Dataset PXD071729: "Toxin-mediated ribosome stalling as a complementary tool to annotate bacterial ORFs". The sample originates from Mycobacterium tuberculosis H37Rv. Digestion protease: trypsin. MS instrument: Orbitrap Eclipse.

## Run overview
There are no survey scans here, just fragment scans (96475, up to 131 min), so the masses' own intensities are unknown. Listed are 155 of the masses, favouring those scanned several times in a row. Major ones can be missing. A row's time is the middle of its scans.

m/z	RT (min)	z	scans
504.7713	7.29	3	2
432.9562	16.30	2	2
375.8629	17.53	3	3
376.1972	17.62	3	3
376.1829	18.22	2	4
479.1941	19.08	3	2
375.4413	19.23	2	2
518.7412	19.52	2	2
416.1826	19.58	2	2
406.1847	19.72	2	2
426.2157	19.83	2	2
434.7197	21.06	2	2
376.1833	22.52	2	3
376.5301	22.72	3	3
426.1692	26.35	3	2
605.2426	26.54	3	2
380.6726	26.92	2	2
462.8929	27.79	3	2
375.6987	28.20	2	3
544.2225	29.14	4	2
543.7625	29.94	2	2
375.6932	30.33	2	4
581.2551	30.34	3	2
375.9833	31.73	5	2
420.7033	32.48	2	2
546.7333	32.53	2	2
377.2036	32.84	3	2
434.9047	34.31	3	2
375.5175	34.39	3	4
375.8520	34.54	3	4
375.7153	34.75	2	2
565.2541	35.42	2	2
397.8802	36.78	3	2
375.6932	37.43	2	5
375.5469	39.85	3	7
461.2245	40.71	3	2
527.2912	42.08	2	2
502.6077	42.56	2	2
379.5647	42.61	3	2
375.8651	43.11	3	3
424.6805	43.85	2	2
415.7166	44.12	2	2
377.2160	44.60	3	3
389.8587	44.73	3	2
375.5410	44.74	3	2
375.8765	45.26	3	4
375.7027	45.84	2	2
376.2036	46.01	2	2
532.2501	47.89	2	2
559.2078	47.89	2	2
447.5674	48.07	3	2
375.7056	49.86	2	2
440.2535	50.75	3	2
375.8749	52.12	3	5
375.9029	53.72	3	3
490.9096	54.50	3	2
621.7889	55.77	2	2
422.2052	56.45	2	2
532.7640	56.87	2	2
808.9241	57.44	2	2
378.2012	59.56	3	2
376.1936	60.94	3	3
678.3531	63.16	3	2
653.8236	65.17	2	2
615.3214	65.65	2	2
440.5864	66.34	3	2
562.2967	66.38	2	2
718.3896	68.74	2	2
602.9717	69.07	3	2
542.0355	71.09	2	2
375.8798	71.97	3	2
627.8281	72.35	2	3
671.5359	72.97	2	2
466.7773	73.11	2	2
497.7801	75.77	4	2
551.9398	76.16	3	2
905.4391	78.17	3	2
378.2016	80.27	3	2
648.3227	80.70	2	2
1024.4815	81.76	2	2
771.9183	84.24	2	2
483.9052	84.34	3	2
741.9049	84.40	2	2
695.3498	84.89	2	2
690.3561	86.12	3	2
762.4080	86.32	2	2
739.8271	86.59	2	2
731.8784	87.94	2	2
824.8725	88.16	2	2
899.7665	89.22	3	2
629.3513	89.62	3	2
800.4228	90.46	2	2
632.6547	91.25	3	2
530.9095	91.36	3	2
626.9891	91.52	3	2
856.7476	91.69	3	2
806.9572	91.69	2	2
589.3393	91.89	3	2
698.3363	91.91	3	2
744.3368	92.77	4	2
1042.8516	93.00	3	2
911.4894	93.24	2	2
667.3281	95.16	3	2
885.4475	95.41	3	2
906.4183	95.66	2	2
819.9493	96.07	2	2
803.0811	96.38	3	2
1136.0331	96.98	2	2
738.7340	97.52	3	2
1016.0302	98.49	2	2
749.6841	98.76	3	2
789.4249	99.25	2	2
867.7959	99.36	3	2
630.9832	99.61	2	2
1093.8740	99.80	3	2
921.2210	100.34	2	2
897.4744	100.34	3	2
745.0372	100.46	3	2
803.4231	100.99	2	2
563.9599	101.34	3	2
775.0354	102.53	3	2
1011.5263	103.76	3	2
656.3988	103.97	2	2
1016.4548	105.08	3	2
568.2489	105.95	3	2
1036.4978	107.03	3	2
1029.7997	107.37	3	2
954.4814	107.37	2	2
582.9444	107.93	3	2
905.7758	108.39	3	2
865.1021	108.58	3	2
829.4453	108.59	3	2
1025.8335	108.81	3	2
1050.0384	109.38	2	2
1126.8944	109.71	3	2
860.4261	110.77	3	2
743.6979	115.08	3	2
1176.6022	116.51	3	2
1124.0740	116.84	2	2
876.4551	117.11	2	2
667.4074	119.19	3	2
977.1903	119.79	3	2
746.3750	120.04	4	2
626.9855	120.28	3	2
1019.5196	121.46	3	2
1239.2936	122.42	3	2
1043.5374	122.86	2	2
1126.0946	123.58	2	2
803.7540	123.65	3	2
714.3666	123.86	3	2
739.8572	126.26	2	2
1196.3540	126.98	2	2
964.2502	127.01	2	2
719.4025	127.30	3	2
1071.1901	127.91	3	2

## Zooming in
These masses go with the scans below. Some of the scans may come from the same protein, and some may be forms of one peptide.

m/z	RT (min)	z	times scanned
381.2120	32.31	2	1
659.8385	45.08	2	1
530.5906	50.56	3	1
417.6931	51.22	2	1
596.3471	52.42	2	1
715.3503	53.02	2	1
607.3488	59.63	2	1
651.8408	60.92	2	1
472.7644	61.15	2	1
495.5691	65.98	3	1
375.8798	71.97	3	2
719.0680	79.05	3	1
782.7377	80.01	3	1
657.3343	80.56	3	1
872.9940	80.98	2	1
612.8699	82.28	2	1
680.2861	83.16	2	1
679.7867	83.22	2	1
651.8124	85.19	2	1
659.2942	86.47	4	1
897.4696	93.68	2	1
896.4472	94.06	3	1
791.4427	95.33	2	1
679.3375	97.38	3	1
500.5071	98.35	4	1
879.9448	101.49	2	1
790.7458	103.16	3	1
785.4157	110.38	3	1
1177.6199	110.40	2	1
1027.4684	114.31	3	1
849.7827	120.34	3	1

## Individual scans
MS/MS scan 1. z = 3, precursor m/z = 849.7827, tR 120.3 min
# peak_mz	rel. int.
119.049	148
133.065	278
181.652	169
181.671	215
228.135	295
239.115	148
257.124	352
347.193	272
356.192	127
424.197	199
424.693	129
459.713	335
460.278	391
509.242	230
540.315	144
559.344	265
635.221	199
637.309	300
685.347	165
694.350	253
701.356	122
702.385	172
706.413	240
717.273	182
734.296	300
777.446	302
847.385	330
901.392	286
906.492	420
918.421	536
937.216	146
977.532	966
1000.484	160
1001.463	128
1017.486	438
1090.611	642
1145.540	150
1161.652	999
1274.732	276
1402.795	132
Ion assignments: 347.193 y3+ +AEK | 460.278 y4+ +L | 559.344 y5+ +V | 706.413 y6+ +F | 777.446 y7+ +A | 906.492 y8+ +E | 977.532 y9+ +A | 1090.611 y10+ +I | 1161.652 y11+ +A | 1274.732 y12+ +I | 1402.795 y13+ +Q | 635.221 b5+ | 734.296 b6+ +V | 847.385 b7+ +L | 918.421 b8+ +A | 1017.486 b9+ +V | 1145.540 b10+ +Q | 717.273 b6-NH3+ | 901.392 b8-NH3+ | 228.135 internal VQ | 257.124 internal QQ | 356.192 internal VQQ
Candidates, best first: {"VC[Carbamidomethyl]NNM[Oxidation]VLAVQQIAIAEAFVLAEK": 0.99}
Source protein: Probable 3-hydroxyisobutyrate dehydrogenase (mmsB, P9WNY5)

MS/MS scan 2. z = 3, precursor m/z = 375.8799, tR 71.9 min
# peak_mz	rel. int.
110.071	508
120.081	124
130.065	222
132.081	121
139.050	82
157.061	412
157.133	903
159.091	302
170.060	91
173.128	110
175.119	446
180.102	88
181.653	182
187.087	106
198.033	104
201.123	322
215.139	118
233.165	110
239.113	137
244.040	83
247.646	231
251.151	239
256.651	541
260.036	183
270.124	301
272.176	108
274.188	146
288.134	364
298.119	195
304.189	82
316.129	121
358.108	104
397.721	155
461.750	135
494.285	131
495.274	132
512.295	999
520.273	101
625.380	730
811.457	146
Ion assignments: 175.119 y1+ +R | 274.188 y2+ +V | 512.295 y4+ +HT | 256.651 y4++ | 625.380 y5+ +L | 811.457 y6+ +W | 494.285 y4-H2O+ | 247.646 y4-H2O++ | 304.189 y5-H2O++ | 397.721 y6-NH3++ | 461.750 y7-H2O++ | 157.133 a2+ | 173.128 internal TV-CO | 201.123 internal TV | 239.113 internal HT | 251.151 internal LH | 288.134 internal EW-CO | 298.119 internal EW-H2O | 316.129 internal EW | 110.071 imm H | 159.091 imm W
Candidates, best first: {"AIEWLHTVR as its M+1 isotope": 0.99}
Source protein: Probable arylsulfatase AtsB (Aryl-sulfate sulphohydrolase) (Sulfatase) (atsB, O65931)

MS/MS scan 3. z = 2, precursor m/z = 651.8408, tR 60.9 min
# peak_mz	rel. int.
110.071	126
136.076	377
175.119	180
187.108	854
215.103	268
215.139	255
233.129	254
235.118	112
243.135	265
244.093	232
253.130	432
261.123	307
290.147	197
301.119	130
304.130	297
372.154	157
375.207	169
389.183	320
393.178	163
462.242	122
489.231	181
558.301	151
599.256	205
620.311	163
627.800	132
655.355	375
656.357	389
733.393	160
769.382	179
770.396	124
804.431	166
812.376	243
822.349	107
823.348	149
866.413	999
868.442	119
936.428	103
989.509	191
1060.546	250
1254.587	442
Ion assignments: 375.207 y3+ +PMK | 462.242 y4+ +S | 620.311 y6+ +AS | 733.393 y7+ +L | 804.431 y8+ +A | 989.509 y10+ +GQ | 1060.546 y11+ +A | 243.135 b2+ +LE | 215.139 a2+
Candidates, best first: {"LEAGQALASSPMK": 0.99}
Source protein: Probable arylsulfatase AtsB (Aryl-sulfate sulphohydrolase) (Sulfatase) (atsB, O65931)

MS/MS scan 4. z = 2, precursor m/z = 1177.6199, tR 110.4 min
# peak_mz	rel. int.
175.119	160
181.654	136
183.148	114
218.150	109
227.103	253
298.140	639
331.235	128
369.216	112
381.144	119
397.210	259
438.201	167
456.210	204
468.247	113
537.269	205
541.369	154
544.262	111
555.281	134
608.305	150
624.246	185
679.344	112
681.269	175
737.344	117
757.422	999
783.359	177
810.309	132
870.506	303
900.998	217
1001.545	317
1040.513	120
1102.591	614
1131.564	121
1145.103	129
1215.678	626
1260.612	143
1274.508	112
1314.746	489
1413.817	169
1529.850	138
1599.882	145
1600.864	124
Ion assignments: 175.119 y1+ +R | 757.422 y7+ | 870.506 y8+ +L | 1001.545 y9+ +M | 1102.591 y10+ +T | 1215.678 y11+ +I | 1314.746 y12+ +V | 1413.817 y13+ +V | 1599.882 y15+ +AD | 456.210 b5+ | 555.281 b6+ +V | 438.201 b5-H2O+ | 537.269 b6-H2O+ | 608.305 b7-H2O+ | 737.344 b8-H2O+ | 227.103 internal PE | 298.140 internal APE | 369.216 internal LPTG | 397.210 internal PEAV | 468.247 internal PEAVA
Candidates, best first: {"SAPEAVAEADVVITMLPTGEVVR": 0.99}
Source protein: Probable 3-hydroxyisobutyrate dehydrogenase (mmsB, P9WNY5)

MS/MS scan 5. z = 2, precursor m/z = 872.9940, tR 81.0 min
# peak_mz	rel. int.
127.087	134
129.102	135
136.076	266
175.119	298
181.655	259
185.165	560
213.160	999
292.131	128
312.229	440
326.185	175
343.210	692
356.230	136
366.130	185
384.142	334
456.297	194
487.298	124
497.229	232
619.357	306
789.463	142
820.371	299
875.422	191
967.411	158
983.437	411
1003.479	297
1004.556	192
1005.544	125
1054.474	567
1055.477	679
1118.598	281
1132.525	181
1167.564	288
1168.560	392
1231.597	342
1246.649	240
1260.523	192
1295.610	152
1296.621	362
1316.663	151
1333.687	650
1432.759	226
Ion assignments: 175.119 y1+ +R | 343.210 y3+ +PA | 456.297 y4+ +L | 619.357 y5+ +Y | 789.463 y7+ +AV | 1004.556 y9+ +NT | 1118.598 y10+ +N | 1246.649 y11+ +Q | 1333.687 y12+ +S | 1432.759 y13+ +V | 213.160 b2+ +VL | 312.229 b3+ +V | 326.185 y3-NH3+ | 1316.663 y12-NH3+ | 185.165 a2+ | 136.076 imm Y
Candidates, best first: {"VLVVSQNNTAVYLPAR as its M+1 isotope": 0.99}
Source protein: Conserved alanine valine rich protein (Rv3212, O05854)

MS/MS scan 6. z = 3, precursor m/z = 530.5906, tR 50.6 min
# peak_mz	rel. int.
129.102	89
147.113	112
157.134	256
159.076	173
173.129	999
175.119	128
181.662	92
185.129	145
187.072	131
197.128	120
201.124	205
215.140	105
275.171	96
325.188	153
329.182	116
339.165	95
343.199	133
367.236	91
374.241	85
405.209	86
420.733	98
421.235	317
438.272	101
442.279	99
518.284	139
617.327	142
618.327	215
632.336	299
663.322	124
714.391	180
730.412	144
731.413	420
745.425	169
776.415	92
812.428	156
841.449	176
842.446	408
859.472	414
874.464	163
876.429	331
Ion assignments: 175.119 y1+ +R | 617.327 y7+ | 714.391 y8+ +P | 842.446 y9+ +Q | 197.128 b2-CH4SO+ | 618.327 y7+ M+1
Candidates, best first: {"M[Oxidation]LFDSHQPVAASGGR as its M+1 isotope": 0.55}
Source protein: Probable arylsulfatase AtsB (Aryl-sulfate sulphohydrolase) (Sulfatase) (atsB, O65931), if the peptide is right

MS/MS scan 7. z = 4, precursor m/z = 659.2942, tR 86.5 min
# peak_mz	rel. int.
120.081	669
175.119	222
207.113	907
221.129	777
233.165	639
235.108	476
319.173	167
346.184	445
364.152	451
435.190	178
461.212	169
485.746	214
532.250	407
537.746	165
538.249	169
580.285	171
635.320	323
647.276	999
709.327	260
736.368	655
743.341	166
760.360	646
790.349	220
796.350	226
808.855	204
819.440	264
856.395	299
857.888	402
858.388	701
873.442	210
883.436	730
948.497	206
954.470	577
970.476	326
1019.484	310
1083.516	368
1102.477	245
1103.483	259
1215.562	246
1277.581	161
Ion assignments: 175.119 y1+ +R | 319.173 y3+ +GS | 580.285 y5+ +NF | 709.327 y6+ +E | 856.395 y7+ +F | 364.152 b3+ +TFD | 221.129 a2+ | 120.081 imm F
Candidates, best first: {"TFDDAEAEDRHTVQYFENFGSR": 0.90}
Source protein: Probable arylsulfatase AtsB (Aryl-sulfate sulphohydrolase) (Sulfatase) (atsB, O65931)
Probably co-isolated: FITEAHGC[Carbamidomethyl]WLIDADGNR, 3+, precursor 658.98. Ions: 346.184 y3+ | 461.212 y4+ | 532.250 y5+ | 647.276 y6+ | 760.360 y7+ | 873.442 y8+ | 1102.477 b9+ | 1215.562 b10+

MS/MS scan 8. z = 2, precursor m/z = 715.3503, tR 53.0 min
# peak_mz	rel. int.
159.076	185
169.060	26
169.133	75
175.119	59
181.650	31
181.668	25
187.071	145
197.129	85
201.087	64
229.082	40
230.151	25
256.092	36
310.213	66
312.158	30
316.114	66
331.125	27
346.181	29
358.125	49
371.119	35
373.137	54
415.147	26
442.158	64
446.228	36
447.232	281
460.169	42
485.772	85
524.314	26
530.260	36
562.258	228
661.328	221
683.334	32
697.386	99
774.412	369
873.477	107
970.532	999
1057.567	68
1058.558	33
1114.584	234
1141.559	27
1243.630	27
Ion assignments: 175.119 y1+ +R | 346.181 y3+ +GN | 447.232 y4+ +T | 562.258 y5+ +D | 661.328 y6+ +V | 774.412 y7+ +L | 873.477 y8+ +V | 970.532 y9+ +P | 485.772 y9++ | 1057.567 y10+ +S | 1114.584 y11+ +G | 1243.630 y12+ +E | 187.071 b2+ +DA | 316.114 b3+ +E | 373.137 b4+ +G | 460.169 b5+ +S | 169.060 b2-H2O+ | 442.158 b5-H2O+ | 159.076 a2+ | 169.133 internal PV-CO | 197.129 internal PV | 201.087 internal AE | 310.213 internal PVL
Candidates, best first: {"DAEGSPVLVDTGNR": 0.99}
Source protein: Probable arylsulfatase AtsB (Aryl-sulfate sulphohydrolase) (Sulfatase) (atsB, O65931)

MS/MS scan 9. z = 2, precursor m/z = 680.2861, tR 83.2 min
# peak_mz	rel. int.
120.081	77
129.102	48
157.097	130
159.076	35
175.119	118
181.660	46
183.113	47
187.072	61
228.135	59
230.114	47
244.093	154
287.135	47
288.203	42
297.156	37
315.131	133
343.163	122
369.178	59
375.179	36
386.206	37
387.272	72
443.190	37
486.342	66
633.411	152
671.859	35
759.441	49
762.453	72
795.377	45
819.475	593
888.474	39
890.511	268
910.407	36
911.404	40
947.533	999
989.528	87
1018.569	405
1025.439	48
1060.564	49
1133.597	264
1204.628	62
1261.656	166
Ion assignments: 175.119 y1+ +R | 795.377 y6+ | 910.407 y7+ +D | 1025.439 y8+ +D | 187.072 b2+ +GE | 159.076 a2+ | 120.081 imm F | 911.404 y7+ M+1
Candidates, best first: {"GEFDDGWDVYR as its M+1 isotope": 0.80}
Source protein: Probable arylsulfatase AtsB (Aryl-sulfate sulphohydrolase) (Sulfatase) (atsB, O65931), if the peptide is right

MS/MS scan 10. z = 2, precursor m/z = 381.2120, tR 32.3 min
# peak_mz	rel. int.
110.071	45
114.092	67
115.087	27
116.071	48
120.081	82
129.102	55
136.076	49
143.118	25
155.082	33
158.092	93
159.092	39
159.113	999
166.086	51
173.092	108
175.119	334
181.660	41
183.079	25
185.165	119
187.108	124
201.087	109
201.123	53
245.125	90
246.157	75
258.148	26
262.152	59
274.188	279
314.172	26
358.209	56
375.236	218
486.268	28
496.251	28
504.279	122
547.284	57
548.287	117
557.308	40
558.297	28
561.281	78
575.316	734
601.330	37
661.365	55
Ion assignments: 175.119 y1+ +R | 262.152 y2+ +S | 375.236 y3+ +L | 504.279 y4+ +E | 575.316 y5+ +A | 187.108 b2+ +SV | 258.148 b3+ +A | 158.092 y1-NH3+ | 245.125 y2-NH3+ | 358.209 y3-NH3+ | 486.268 y4-H2O+ | 557.308 y5-H2O+ | 159.113 a2+ | 173.092 internal AE-CO | 201.087 internal AE | 201.123 internal LS | 314.172 internal AEL
Candidates, best first: {"SVAELSR": 0.99}
Source protein: Probable arylsulfatase AtsB (Aryl-sulfate sulphohydrolase) (Sulfatase) (atsB, O65931)

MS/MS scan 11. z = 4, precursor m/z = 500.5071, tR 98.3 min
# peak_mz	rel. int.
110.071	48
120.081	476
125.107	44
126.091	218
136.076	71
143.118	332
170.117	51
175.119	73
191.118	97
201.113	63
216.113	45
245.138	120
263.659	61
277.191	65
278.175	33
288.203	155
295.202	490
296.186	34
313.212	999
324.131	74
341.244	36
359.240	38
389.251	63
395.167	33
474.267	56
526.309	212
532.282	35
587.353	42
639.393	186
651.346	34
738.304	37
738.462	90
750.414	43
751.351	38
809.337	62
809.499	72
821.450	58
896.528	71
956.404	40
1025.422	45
Ion assignments: 175.119 y1+ +R | 288.203 y2+ +L | 389.251 y3+ +T | 526.309 y4+ +H | 263.659 y4++ | 639.393 y5+ +I | 738.462 y6+ +V | 809.499 y7+ +A | 896.528 y8+ +S | 532.282 y14+++ | 956.404 b9+ | 191.118 a2+ | 324.131 internal ADH | 395.167 internal AADH | 110.071 imm H | 120.081 imm F
Candidates, best first: {"FAADHADLDFSAVIHTLR": 0.99}
Source protein: Probable 3-hydroxyisobutyrate dehydrogenase (mmsB, P9WNY5)
Probably co-isolated: GWADHLAYLADIR, 3+, precursor 500.93. Ions: 474.267 y4+ | 587.353 y5+ | 750.414 y6+ | 751.351 b7+ | 821.450 y7+

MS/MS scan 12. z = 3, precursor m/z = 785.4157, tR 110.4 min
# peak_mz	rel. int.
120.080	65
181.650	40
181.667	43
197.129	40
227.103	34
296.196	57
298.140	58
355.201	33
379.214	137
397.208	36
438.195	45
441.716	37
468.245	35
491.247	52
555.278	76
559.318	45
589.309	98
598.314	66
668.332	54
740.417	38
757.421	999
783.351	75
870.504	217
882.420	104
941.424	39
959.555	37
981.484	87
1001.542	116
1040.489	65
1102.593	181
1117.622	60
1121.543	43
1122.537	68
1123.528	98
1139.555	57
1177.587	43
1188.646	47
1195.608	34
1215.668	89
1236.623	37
Same neutral mass as scan 4, at another charge and at about the same time. The peaks in common include scan 4's b6+, y7+, y8+, y9+, y10+ and y11+.
Ion assignments: 559.318 y5+ | 757.421 y7+ +PT | 379.214 y7++ | 870.504 y8+ +L | 1001.542 y9+ +M | 1102.593 y10+ +T | 1215.668 y11+ +I | 555.278 b6+ | 941.424 b10+ | 1040.489 b11+ +V | 1139.555 b12+ +V | 438.195 b5-H2O+ | 1121.543 b12-H2O+ | 227.103 internal PE | 298.140 internal APE | 397.208 internal PEAV | 468.245 internal PEAVA
Candidates, best first: {"SAPEAVAEADVVITMLPTGEVVR": 0.90}
Source protein: Probable 3-hydroxyisobutyrate dehydrogenase (mmsB, P9WNY5)

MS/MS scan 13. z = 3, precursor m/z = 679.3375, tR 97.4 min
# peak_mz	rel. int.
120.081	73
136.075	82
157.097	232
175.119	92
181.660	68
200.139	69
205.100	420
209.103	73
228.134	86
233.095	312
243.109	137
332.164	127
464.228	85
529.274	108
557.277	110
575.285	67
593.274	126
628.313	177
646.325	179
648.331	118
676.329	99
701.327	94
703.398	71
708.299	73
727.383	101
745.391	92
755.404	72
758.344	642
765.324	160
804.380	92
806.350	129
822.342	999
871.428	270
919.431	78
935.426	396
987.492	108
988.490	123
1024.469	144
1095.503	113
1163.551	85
Ion assignments: 175.119 y1+ +R | 464.228 y4+ +AM[Oxidation]A | 593.274 y5+ +E | 708.299 y6+ +D | 765.324 y7+ +G | 822.342 y8+ +G | 935.426 y9+ +L | 233.095 b2+ +TM | 332.164 b3+ +V | 575.285 b6+ +ATA | 646.325 b7+ +A | 745.391 b8+ +V | 987.492 b10+ +QN | 529.274 y5-CH4SO+ | 758.344 y8-CH4SO+ | 871.428 y9-CH4SO+ | 557.277 b6-H2O+ | 628.313 b7-H2O+ | 727.383 b8-H2O+ | 205.100 a2+ | 200.139 internal VQ-CO | 228.134 internal VQ | 243.109 internal QN | 988.490 b10+ M+1
Candidates, best first: {"TMVATAAVQNLLGGDEAM[Oxidation]AR as its M+1 isotope": 0.90}
Source protein: Possible iron-regulated short-chain dehydrogenase/reductase (Rv3224, O05842)

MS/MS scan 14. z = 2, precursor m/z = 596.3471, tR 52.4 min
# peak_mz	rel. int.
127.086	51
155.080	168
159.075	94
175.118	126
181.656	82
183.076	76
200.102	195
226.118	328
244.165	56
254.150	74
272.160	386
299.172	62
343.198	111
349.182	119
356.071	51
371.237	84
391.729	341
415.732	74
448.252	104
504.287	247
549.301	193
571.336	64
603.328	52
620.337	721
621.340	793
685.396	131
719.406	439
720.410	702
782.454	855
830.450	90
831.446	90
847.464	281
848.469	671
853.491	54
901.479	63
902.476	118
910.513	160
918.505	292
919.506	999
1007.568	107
Ion assignments: 175.118 y1+ +R | 371.237 y3+ +PV | 685.396 y7+ | 343.198 y7++ | 782.454 y8+ +P | 391.729 y8++ | 853.491 y9+ +A | 910.513 y10+ +G | 1007.568 y11+ +P | 504.287 y11++ | 621.340 b8+ | 918.505 b11+ +TVP | 603.328 b8-H2O+ | 226.118 internal APG
Candidates, best first: {"LAPGAPGGTVPVR": 0.99}
Source protein: Conserved protein (Rv3909, O05436)

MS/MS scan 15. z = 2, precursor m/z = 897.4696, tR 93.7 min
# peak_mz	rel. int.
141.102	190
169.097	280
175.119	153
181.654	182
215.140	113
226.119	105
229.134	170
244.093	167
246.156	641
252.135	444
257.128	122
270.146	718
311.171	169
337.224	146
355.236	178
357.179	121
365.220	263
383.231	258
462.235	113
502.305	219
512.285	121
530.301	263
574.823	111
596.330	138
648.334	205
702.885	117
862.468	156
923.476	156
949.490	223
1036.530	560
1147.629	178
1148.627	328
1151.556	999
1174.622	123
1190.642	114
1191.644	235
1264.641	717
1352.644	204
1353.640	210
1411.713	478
Ion assignments: 175.119 y1+ +R | 246.156 y2+ +A | 462.235 y4+ +TD | 648.334 y6+ +SV | 862.468 y8+ +TI | 949.490 y9+ +S | 1036.530 y10+ +S | 1151.556 y11+ +D | 1264.641 y12+ +I | 1411.713 y13+ +F | 169.097 b2+ +PA | 270.146 b3+ +T | 383.231 b4+ +L | 530.301 b5+ +F | 229.134 y2-NH3+ | 252.135 b3-H2O+ | 365.220 b4-H2O+ | 512.285 b5-H2O+ | 141.102 a2+ | 355.236 a4+ | 502.305 a5+ | 215.140 internal TL
Candidates, best first: {"PATLFIDSSTISVTDAR": 0.99}
Source protein: Probable 3-hydroxyisobutyrate dehydrogenase (mmsB, P9WNY5)

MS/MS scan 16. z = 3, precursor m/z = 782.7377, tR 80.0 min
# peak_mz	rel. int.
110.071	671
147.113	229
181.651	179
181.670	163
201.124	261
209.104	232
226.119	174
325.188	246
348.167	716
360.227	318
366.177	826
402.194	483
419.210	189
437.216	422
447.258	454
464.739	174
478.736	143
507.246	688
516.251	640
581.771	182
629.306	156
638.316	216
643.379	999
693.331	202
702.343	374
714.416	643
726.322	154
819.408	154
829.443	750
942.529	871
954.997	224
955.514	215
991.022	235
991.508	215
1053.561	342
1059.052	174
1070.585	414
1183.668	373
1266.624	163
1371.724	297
Ion assignments: 147.113 y1+ +K | 360.227 y4+ +GGV | 447.258 y5+ +S | 643.379 y7+ +PV | 714.416 y8+ +A | 829.443 y9+ +D | 942.529 y10+ +L | 1070.585 y11+ +Q | 1183.668 y12+ +L | 1371.724 y14+ +GM | 954.997 y19++ | 1059.052 y21++ +HA | 366.177 b3+ +EVH | 437.216 b4+ +A | 419.210 b8++ | 516.251 b10++ +HG | 581.771 b11++ +M | 638.316 b12++ +L | 702.343 b13++ +Q | 1053.561 y11-NH3+ | 348.167 b3-H2O+ | 819.408 b8-H2O+ | 478.736 b9-H2O++ | 507.246 b10-H2O++ | 629.306 b12-H2O++ | 693.331 b13-H2O++ | 201.124 a2+ | 209.104 internal HA | 110.071 imm H
Candidates, best first: {"EVHALAESHGMLQLDAPVSGGVK as its M+1 isotope": 0.99}
Source protein: Probable 3-hydroxyisobutyrate dehydrogenase (mmsB, P9WNY5)

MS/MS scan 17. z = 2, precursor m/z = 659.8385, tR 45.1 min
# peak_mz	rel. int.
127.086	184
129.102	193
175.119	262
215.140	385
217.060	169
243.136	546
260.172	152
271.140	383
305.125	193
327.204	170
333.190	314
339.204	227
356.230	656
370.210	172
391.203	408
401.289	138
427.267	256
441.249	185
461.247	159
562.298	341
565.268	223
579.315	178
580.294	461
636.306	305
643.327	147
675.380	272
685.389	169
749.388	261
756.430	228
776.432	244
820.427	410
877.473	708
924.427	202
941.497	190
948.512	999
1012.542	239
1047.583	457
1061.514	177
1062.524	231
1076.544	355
Compared with scan 3, the neutral mass is about 16.00 Da heavier. Recurring here: scan 3's b2+. Moved by the same mass: scan 3's y3+ to 391.203, y6+ to 636.306, y7+ to 749.388, y8+ to 820.427, y11+ to 1076.544.
Ion assignments: 391.203 y3+ +PM[Oxidation]K | 565.268 y5+ +SS | 636.306 y6+ +A | 749.388 y7+ +L | 820.427 y8+ +A | 1076.544 y11+ +AGQ | 243.136 b2+ +LE | 129.102 y1-H2O+ | 327.204 y3-CH4SO+ | 685.389 y7-CH4SO+ | 1012.542 y11-CH4SO+ | 215.140 a2+
Candidates, best first: {"LEAGQALASSPM[Oxidation]K": 0.99}
Source protein: Probable arylsulfatase AtsB (Aryl-sulfate sulphohydrolase) (Sulfatase) (atsB, O65931)
Probably co-isolated: AAQVATTLTGTQR, 2+, precursor 659.36. Ions: 175.119 y1+ | 271.140 b3+ | 370.210 b4+ | 441.249 b5+ | 461.247 y4+ | 562.298 y5+ | 675.380 y6+ | 756.430 b8+ | 776.432 y7+ | 877.473 y8+ | 948.512 y9+ | 1047.583 y10+

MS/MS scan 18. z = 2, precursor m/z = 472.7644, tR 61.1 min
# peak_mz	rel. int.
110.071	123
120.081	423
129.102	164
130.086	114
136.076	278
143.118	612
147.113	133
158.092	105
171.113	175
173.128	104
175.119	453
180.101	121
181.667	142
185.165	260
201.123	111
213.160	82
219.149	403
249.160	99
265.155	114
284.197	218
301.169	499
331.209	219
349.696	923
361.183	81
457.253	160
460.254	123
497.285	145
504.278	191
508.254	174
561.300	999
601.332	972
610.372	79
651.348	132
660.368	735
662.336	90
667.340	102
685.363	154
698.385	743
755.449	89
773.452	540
Ion assignments: 175.119 y1+ +R | 504.278 y4+ +SIE | 601.332 y5+ +P | 301.169 y5++ | 698.385 y6+ +P | 349.696 y6++ | 158.092 y1-NH3+ | 219.149 a2+ | 173.128 internal SI-CO | 201.123 internal SI | 120.081 imm F
Candidates, best first: {"FVPPSIER": 0.98}
Source protein: Methanethiol S-methyltransferase (mddA, O05883)

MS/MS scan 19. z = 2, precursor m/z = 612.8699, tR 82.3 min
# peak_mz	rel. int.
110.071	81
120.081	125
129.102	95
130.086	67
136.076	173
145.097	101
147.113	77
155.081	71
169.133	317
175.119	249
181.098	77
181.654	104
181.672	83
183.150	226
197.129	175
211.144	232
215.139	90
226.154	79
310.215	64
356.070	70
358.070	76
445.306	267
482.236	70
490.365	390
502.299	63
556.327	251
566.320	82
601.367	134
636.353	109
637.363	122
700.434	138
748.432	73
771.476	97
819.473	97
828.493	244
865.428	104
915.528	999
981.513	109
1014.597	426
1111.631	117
Ion assignments: 175.119 y1+ +R | 502.299 y4+ +LVD | 601.367 y5+ +V | 700.434 y6+ +V | 771.476 y7+ +A | 828.493 y8+ +G | 915.528 y9+ +S | 1014.597 y10+ +V | 556.327 y11++ +P | 211.144 b2+ +LP | 310.215 b3+ +V | 183.150 a2+ | 169.133 internal PV-CO | 197.129 internal PV
Candidates, best first: {"LPVSGAVVLVDR": 0.99}
Source protein: Probable lipoprotein aminopeptidase LpqL (lpqL, P96264)

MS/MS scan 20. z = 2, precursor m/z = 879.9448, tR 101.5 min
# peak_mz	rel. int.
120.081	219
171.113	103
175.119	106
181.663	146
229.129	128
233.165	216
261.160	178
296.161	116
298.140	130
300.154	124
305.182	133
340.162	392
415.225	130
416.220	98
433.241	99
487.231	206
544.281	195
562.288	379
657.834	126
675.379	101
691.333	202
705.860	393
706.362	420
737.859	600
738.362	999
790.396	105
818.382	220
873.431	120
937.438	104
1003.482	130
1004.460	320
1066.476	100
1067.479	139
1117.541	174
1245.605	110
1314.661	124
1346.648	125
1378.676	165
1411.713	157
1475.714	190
Ion assignments: 175.119 y1+ +R | 818.382 y6+ | 1004.460 y7+ +W | 1117.541 y8+ +L | 1245.605 y9+ +Q | 1346.648 y10+ +T | 171.113 b2+ +VA | 300.154 b3+ +E
Candidates, best first: {"VAELTQLWWQEAER": 0.99}
Source protein: Probable arylsulfatase AtsB (Aryl-sulfate sulphohydrolase) (Sulfatase) (atsB, O65931)
Probably co-isolated: FIATEIFPGGQPPTIEM[Oxidation]VEEQSAK, 3+, precursor 879.10. Ions: 261.160 b2+ | 305.182 y3+ | 433.241 b4+ | 562.288 b5+ | 790.396 y7+ | 1066.476 y9+

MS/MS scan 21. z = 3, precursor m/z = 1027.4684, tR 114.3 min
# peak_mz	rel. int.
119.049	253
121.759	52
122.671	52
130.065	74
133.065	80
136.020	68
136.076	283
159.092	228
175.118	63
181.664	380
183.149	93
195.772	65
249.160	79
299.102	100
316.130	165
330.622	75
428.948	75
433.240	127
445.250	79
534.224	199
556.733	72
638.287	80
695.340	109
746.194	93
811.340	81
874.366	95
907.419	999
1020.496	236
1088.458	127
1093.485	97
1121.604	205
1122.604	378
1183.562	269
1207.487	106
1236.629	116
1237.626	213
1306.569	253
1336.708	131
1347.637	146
Ion assignments: 433.240 y4+ | 695.340 y6+ +DF | 907.419 y8+ +PD | 1020.496 y9+ +L | 1183.562 y10+ +Y | 1207.487 b11+ | 1306.569 b12+ +V | 316.130 internal WE | 136.076 imm Y | 159.092 imm W
Candidates, best first: {"FAPGTYDPDQDVWELYYLPDDFSQAK": 0.90}
Source protein: Probable arylsulfatase AtsB (Aryl-sulfate sulphohydrolase) (Sulfatase) (atsB, O65931)

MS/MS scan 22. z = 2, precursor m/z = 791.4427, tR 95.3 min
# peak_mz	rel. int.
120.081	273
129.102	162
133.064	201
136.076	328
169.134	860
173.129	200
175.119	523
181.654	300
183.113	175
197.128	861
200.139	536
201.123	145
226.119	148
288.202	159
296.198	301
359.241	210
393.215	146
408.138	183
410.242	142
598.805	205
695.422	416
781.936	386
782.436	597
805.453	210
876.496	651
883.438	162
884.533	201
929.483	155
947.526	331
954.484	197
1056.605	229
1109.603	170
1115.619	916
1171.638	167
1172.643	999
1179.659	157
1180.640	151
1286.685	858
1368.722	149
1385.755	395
Ion assignments: 175.119 y1+ +R | 288.202 y2+ +L | 359.241 y3+ +A | 805.453 y7+ | 876.496 y8+ +A | 947.526 y9+ +A | 1115.619 y11+ +PA | 1172.643 y12+ +G | 1286.685 y13+ +N | 1385.755 y14+ +V | 197.128 b2+ +PV | 296.198 b3+ +V | 410.242 b4+ +N | 1368.722 y14-NH3+ | 393.215 b4-NH3+ | 169.134 a2+ | 782.436 parent-H2O++ | 226.119 internal GPA | 120.081 imm F
Candidates, best first: {"PVVNGPAAAEFAVALR": 0.99}
Source protein: Probable lipoprotein aminopeptidase LpqL (lpqL, P96264)

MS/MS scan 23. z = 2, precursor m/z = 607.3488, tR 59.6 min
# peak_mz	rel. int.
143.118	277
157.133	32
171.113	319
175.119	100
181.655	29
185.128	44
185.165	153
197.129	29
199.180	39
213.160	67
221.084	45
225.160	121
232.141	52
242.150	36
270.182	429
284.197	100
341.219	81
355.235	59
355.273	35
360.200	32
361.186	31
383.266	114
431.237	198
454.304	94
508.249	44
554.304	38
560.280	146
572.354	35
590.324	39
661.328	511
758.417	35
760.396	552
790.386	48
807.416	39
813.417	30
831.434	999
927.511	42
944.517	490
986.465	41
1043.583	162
Ion assignments: 175.119 y1+ +R | 232.141 y2+ +G | 360.200 y3+ +Q | 431.237 y4+ +A | 560.280 y5+ +E | 661.328 y6+ +T | 760.396 y7+ +V | 831.434 y8+ +A | 944.517 y9+ +I | 1043.583 y10+ +V | 171.113 b2+ +AV | 270.182 b3+ +V | 383.266 b4+ +I | 454.304 b5+ +A | 813.417 y8-H2O+ | 143.118 a2+ | 355.273 a4+ | 157.133 internal IA-CO | 185.128 internal IA | 185.165 internal VI-CO | 213.160 internal VI | 284.197 internal VIA
Candidates, best first: {"AVVIAVTEAQGR": 0.99}
Source protein: Probable arylsulfatase AtsB (Aryl-sulfate sulphohydrolase) (Sulfatase) (atsB, O65931)

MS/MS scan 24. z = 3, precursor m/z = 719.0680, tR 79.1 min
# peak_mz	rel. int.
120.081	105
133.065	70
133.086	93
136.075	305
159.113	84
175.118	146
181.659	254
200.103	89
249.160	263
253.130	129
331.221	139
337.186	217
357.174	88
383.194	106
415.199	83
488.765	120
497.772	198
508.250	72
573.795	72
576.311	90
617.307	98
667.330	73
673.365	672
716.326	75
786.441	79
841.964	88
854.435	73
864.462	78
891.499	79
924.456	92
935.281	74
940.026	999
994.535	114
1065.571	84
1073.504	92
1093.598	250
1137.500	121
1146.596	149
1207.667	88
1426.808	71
Ion assignments: 175.118 y1+ +R | 576.311 y6+ | 673.365 y7+ +P | 337.186 y7++ | 786.441 y8+ +I | 841.964 y17++ | 891.499 y18++ +V | 940.026 y19++ +P | 994.535 b9-NH3+ | 497.772 b9-NH3++ | 249.160 a2+ | 383.194 internal PPST | 136.075 imm Y
Candidates, best first: {"YIPVTRPPSTSAVIPAVSGSR": 0.90}
Source protein: Conserved alanine valine rich protein (Rv3212, O05854)

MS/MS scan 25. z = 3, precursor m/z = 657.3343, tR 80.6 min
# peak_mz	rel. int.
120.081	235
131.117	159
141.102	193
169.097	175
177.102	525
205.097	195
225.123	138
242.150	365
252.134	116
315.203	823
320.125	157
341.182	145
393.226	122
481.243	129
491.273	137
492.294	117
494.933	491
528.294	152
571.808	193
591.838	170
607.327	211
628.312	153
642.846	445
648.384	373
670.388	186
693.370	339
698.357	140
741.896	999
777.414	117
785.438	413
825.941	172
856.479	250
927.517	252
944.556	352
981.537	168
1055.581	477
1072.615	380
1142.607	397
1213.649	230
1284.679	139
Ion assignments: 492.294 y4+ | 648.384 y6+ +GV | 785.438 y7+ +H | 393.226 y7++ | 856.479 y8+ +A | 927.517 y9+ +A | 1055.581 y11+ +GA | 528.294 y11++ | 1142.607 y12+ +S | 571.808 y12++ | 1213.649 y13+ +A | 607.327 y13++ | 1284.679 y14+ +A | 642.846 y14++ | 693.370 y15++ +T | 741.896 y16++ +P | 777.414 y17++ +A | 825.941 y18++ +P | 205.097 b2+ +GF | 320.125 b3+ +D | 981.537 y10-NH3+ | 491.273 y10-NH3++ | 177.102 a2+ | 141.102 internal PA-CO | 169.097 internal PA | 341.182 internal APTA | 120.081 imm F
Candidates, best first: {"GFDPAPTAASGAAAHGVAVFR": 0.99}
Source protein: Probable 3-hydroxyisobutyrate dehydrogenase (mmsB, P9WNY5)

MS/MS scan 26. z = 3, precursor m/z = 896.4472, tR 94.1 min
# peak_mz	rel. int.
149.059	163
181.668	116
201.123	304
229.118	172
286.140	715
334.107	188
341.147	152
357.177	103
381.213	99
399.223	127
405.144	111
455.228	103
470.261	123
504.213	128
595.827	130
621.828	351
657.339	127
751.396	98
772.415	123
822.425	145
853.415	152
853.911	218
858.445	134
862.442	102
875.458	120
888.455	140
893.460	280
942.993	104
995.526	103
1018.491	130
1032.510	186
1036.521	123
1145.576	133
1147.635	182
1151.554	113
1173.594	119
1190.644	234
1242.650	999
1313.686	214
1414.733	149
Ion assignments: 381.213 y3+ +YAK | 751.396 y7+ | 888.455 y8+ +H | 1032.510 y10+ +GS | 1242.650 y12+ +PL | 621.828 y12++ | 1313.686 y13+ +A | 657.339 y13++ | 1414.733 y14+ +T | 822.425 y17++ +TGA | 893.460 y19++ +AA | 942.993 y20++ +V | 229.118 b2+ +DL | 286.140 b3+ +G | 399.223 b4+ +L | 470.261 b5+ +A | 201.123 a2+ | 334.107 internal AM[Oxidation]D | 357.177 internal DAVA | 405.144 internal AM[Oxidation]DA
Candidates, best first: {"DLGLAM[Oxidation]DAVAATGATAPLGSHAADIYAK": 0.99}
Source protein: Probable 3-hydroxyisobutyrate dehydrogenase (mmsB, P9WNY5)

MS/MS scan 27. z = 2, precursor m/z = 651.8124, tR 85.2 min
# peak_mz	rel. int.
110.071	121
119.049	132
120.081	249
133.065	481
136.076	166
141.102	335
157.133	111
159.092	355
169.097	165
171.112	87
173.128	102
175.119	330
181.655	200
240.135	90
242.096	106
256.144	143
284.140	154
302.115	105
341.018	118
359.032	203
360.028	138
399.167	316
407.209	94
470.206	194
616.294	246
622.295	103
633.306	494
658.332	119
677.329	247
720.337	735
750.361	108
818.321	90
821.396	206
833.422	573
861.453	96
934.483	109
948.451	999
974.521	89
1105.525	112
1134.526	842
Ion assignments: 175.119 y1+ +R | 407.209 y3+ +TM | 633.306 y5+ +PE | 720.337 y6+ +S | 833.422 y7+ +L | 948.451 y8+ +D | 1134.526 y9+ +W | 616.294 y10++ +P | 169.097 b2+ +AP | 470.206 b4+ +WD | 141.102 a2+ | 256.144 internal PW-CO | 284.140 internal PW | 302.115 internal WD | 399.167 internal PWD | 159.092 imm W
Candidates, best first: {"APWDLSPETMR": 0.99}
Source protein: Probable arylsulfatase AtsB (Aryl-sulfate sulphohydrolase) (Sulfatase) (atsB, O65931)

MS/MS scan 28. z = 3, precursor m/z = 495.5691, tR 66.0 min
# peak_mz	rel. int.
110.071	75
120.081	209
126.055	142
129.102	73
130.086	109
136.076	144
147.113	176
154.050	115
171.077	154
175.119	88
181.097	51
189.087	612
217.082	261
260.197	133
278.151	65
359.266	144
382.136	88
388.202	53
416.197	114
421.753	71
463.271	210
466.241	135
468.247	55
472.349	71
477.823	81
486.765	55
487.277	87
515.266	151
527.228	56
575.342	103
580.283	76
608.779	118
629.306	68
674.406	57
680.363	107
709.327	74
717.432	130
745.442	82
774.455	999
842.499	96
Relative to scan 7, this peptide measures about 1149.46 Da lighter. The peaks in common include that scan's y1+, y5+ and y6+.
Ion assignments: 175.119 y1+ +R | 580.283 y5+ | 709.327 y6+ +E | 416.197 y10+++ | 466.241 b4+ | 629.306 b5+ +Y | 110.071 imm H | 120.081 imm F | 136.076 imm Y
Candidates, best first: {"HTVQYFENFGSR": 0.90}
Source protein: Probable arylsulfatase AtsB (Aryl-sulfate sulphohydrolase) (Sulfatase) (atsB, O65931)
Probably co-isolated: M[Oxidation]PAVTDLVK, 2+, precursor 495.27. Ions: 147.113 y1+ | 359.266 y3+ | 575.342 y5+ | 674.406 y6+ | 745.442 y7+ | 842.499 y8+

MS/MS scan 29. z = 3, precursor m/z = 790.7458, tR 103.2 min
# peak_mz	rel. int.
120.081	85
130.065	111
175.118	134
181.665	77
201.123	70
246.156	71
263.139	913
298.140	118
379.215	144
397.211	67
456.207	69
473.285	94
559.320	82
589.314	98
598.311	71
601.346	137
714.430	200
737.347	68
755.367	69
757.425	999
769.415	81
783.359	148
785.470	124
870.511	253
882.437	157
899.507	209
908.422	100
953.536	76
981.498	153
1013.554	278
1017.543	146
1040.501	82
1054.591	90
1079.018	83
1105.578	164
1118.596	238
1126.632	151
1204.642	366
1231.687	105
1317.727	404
Relative to scan 12, the neutral mass is about 15.99 Da heavier. The peaks in common include that scan's b11+, y5+, y7+, y7++ and y8+. Moved by the same mass: scan 12's y9+ to 1017.543, y10+ to 1118.596.
Ion assignments: 175.118 y1+ +R | 559.320 y5+ | 757.425 y7+ +PT | 379.215 y7++ | 870.511 y8+ +L | 1017.543 y9+ +M[Oxidation] | 1118.596 y10+ +T | 1231.687 y11+ +I | 456.207 b5+ | 755.367 b8+ +VAE | 1040.501 b11+ +ADV | 1054.591 y10-CH4SO+ | 737.347 b8-H2O+ | 769.415 parent-CH4SO+++ | 298.140 internal APE | 397.211 internal PEAV
Candidates, best first: {"SAPEAVAEADVVITM[Oxidation]LPTGEVVR": 0.90}
Source protein: Probable 3-hydroxyisobutyrate dehydrogenase (mmsB, P9WNY5)

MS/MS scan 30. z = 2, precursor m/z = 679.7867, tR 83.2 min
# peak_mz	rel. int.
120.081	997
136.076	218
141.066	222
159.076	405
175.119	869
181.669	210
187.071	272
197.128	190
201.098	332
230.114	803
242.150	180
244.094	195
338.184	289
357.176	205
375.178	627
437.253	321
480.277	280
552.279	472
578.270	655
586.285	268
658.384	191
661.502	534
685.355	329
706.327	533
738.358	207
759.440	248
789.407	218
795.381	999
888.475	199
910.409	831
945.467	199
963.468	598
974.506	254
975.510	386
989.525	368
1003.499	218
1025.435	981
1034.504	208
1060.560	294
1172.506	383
Ion assignments: 175.119 y1+ +R | 338.184 y2+ +Y | 437.253 y3+ +V | 552.279 y4+ +D | 738.358 y5+ +W | 795.381 y6+ +G | 910.409 y7+ +D | 1025.435 y8+ +D | 1172.506 y9+ +F | 187.071 b2+ +GE | 159.076 a2+ | 120.081 imm F | 136.076 imm Y
Candidates, best first: {"GEFDDGWDVYR": 0.99}
Source protein: Probable arylsulfatase AtsB (Aryl-sulfate sulphohydrolase) (Sulfatase) (atsB, O65931)

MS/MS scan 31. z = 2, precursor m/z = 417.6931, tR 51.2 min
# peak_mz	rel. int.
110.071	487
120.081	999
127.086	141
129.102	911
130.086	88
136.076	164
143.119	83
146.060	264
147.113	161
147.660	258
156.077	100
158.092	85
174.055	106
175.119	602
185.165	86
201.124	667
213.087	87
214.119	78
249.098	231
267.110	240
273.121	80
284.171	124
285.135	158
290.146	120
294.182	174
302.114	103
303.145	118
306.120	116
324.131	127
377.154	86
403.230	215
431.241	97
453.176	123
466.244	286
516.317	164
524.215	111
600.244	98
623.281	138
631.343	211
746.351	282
Ion assignments: 175.119 y1+ +R | 431.241 y4+ +AQG | 174.055 b1+ +[Acetyl]-M | 158.092 y1-NH3+
Candidates, best first: {"[Acetyl]-MTEAQGR": 0.35}
Source protein: a variant or close relative of Probable arylsulfatase AtsB (Aryl-sulfate sulphohydrolase) (Sulfatase) (atsB, O65931), if the peptide is right
Probably co-isolated: EHGAEPDLLDR, 3+, precursor 417.87. Ions: 267.110 b2+ | 290.146 y2+ | 324.131 b3+ | 403.230 y3+ | 516.317 y4+ | 631.343 y5+

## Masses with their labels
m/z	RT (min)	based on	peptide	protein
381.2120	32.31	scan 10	SVAELSR	atsB
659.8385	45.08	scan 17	LEAGQALASSPM[Oxidation]K	atsB
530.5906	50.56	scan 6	M[Oxidation]LFDSHQPVAASGGR as its M+1 isotope (uncertain)	atsB, if the peptide is right
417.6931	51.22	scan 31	[Acetyl]-MTEAQGR (only a guess)	a variant or close relative of atsB, if the peptide is right
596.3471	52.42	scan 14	LAPGAPGGTVPVR	Conserved protein (O05436)
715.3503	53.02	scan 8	DAEGSPVLVDTGNR	atsB
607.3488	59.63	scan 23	AVVIAVTEAQGR	atsB
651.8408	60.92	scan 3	LEAGQALASSPMK	atsB
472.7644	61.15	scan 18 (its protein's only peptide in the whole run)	FVPPSIER	mddA (rests on one peptide)
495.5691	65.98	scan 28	HTVQYFENFGSR	atsB
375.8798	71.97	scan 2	AIEWLHTVR as its M+1 isotope	atsB
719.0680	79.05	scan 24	YIPVTRPPSTSAVIPAVSGSR	Conserved alanine valine rich protein (O05854)
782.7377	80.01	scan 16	EVHALAESHGMLQLDAPVSGGVK as its M+1 isotope	mmsB
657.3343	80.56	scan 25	GFDPAPTAASGAAAHGVAVFR	mmsB
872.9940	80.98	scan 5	VLVVSQNNTAVYLPAR as its M+1 isotope	Conserved alanine valine rich protein (O05854)
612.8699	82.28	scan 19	LPVSGAVVLVDR	lpqL
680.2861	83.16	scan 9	GEFDDGWDVYR as its M+1 isotope (uncertain)	atsB, if the peptide is right
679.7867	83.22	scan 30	GEFDDGWDVYR	atsB
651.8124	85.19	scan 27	APWDLSPETMR	atsB
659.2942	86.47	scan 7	TFDDAEAEDRHTVQYFENFGSR	atsB
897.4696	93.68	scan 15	PATLFIDSSTISVTDAR	mmsB
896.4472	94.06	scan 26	DLGLAM[Oxidation]DAVAATGATAPLGSHAADIYAK	mmsB
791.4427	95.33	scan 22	PVVNGPAAAEFAVALR	lpqL
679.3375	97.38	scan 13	TMVATAAVQNLLGGDEAM[Oxidation]AR as its M+1 isotope	Possible iron-regulated short-chain dehydrogenase/reductase (O05842)
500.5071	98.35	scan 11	FAADHADLDFSAVIHTLR	mmsB
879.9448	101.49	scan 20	VAELTQLWWQEAER	atsB
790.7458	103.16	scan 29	SAPEAVAEADVVITM[Oxidation]LPTGEVVR	mmsB
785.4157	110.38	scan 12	SAPEAVAEADVVITMLPTGEVVR	mmsB
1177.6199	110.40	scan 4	SAPEAVAEADVVITMLPTGEVVR	mmsB
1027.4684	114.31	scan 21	FAPGTYDPDQDVWELYYLPDDFSQAK	atsB
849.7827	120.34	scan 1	VC[Carbamidomethyl]NNM[Oxidation]VLAVQQIAIAEAFVLAEK	mmsB

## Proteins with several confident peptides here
- Scans 1, 4, 11, 12, 15, 16, 25, 26 and 29: 7 peptides of Probable 3-hydroxyisobutyrate dehydrogenase (mmsB, P9WNY5). These scans cover residues 29-72, 84-123, 169-191 and 244-289 of its 294 residues.
- Scans 2, 3, 7, 8, 10, 17, 20, 21, 23, 27, 28 and 30: 11 peptides of Probable arylsulfatase AtsB (Aryl-sulfate sulphohydrolase) (Sulfatase) (atsB, O65931). These scans cover residues 47-60, 122-153, 388-396, 429-439, 657-678, 694-704, 706-731 and 741-754 of its 970 residues. Scans 6, 9 and 31 may belong here too.
- Scans 5 and 24: 2 peptides of Conserved alanine valine rich protein (Rv3212, O05854). These scans cover residues 258-273 and 374-394 of its 407 residues.
- Scans 19 and 22: 2 peptides of Probable lipoprotein aminopeptidase LpqL (lpqL, P96264). These scans cover residues 34-49 and 163-174 of its 500 residues.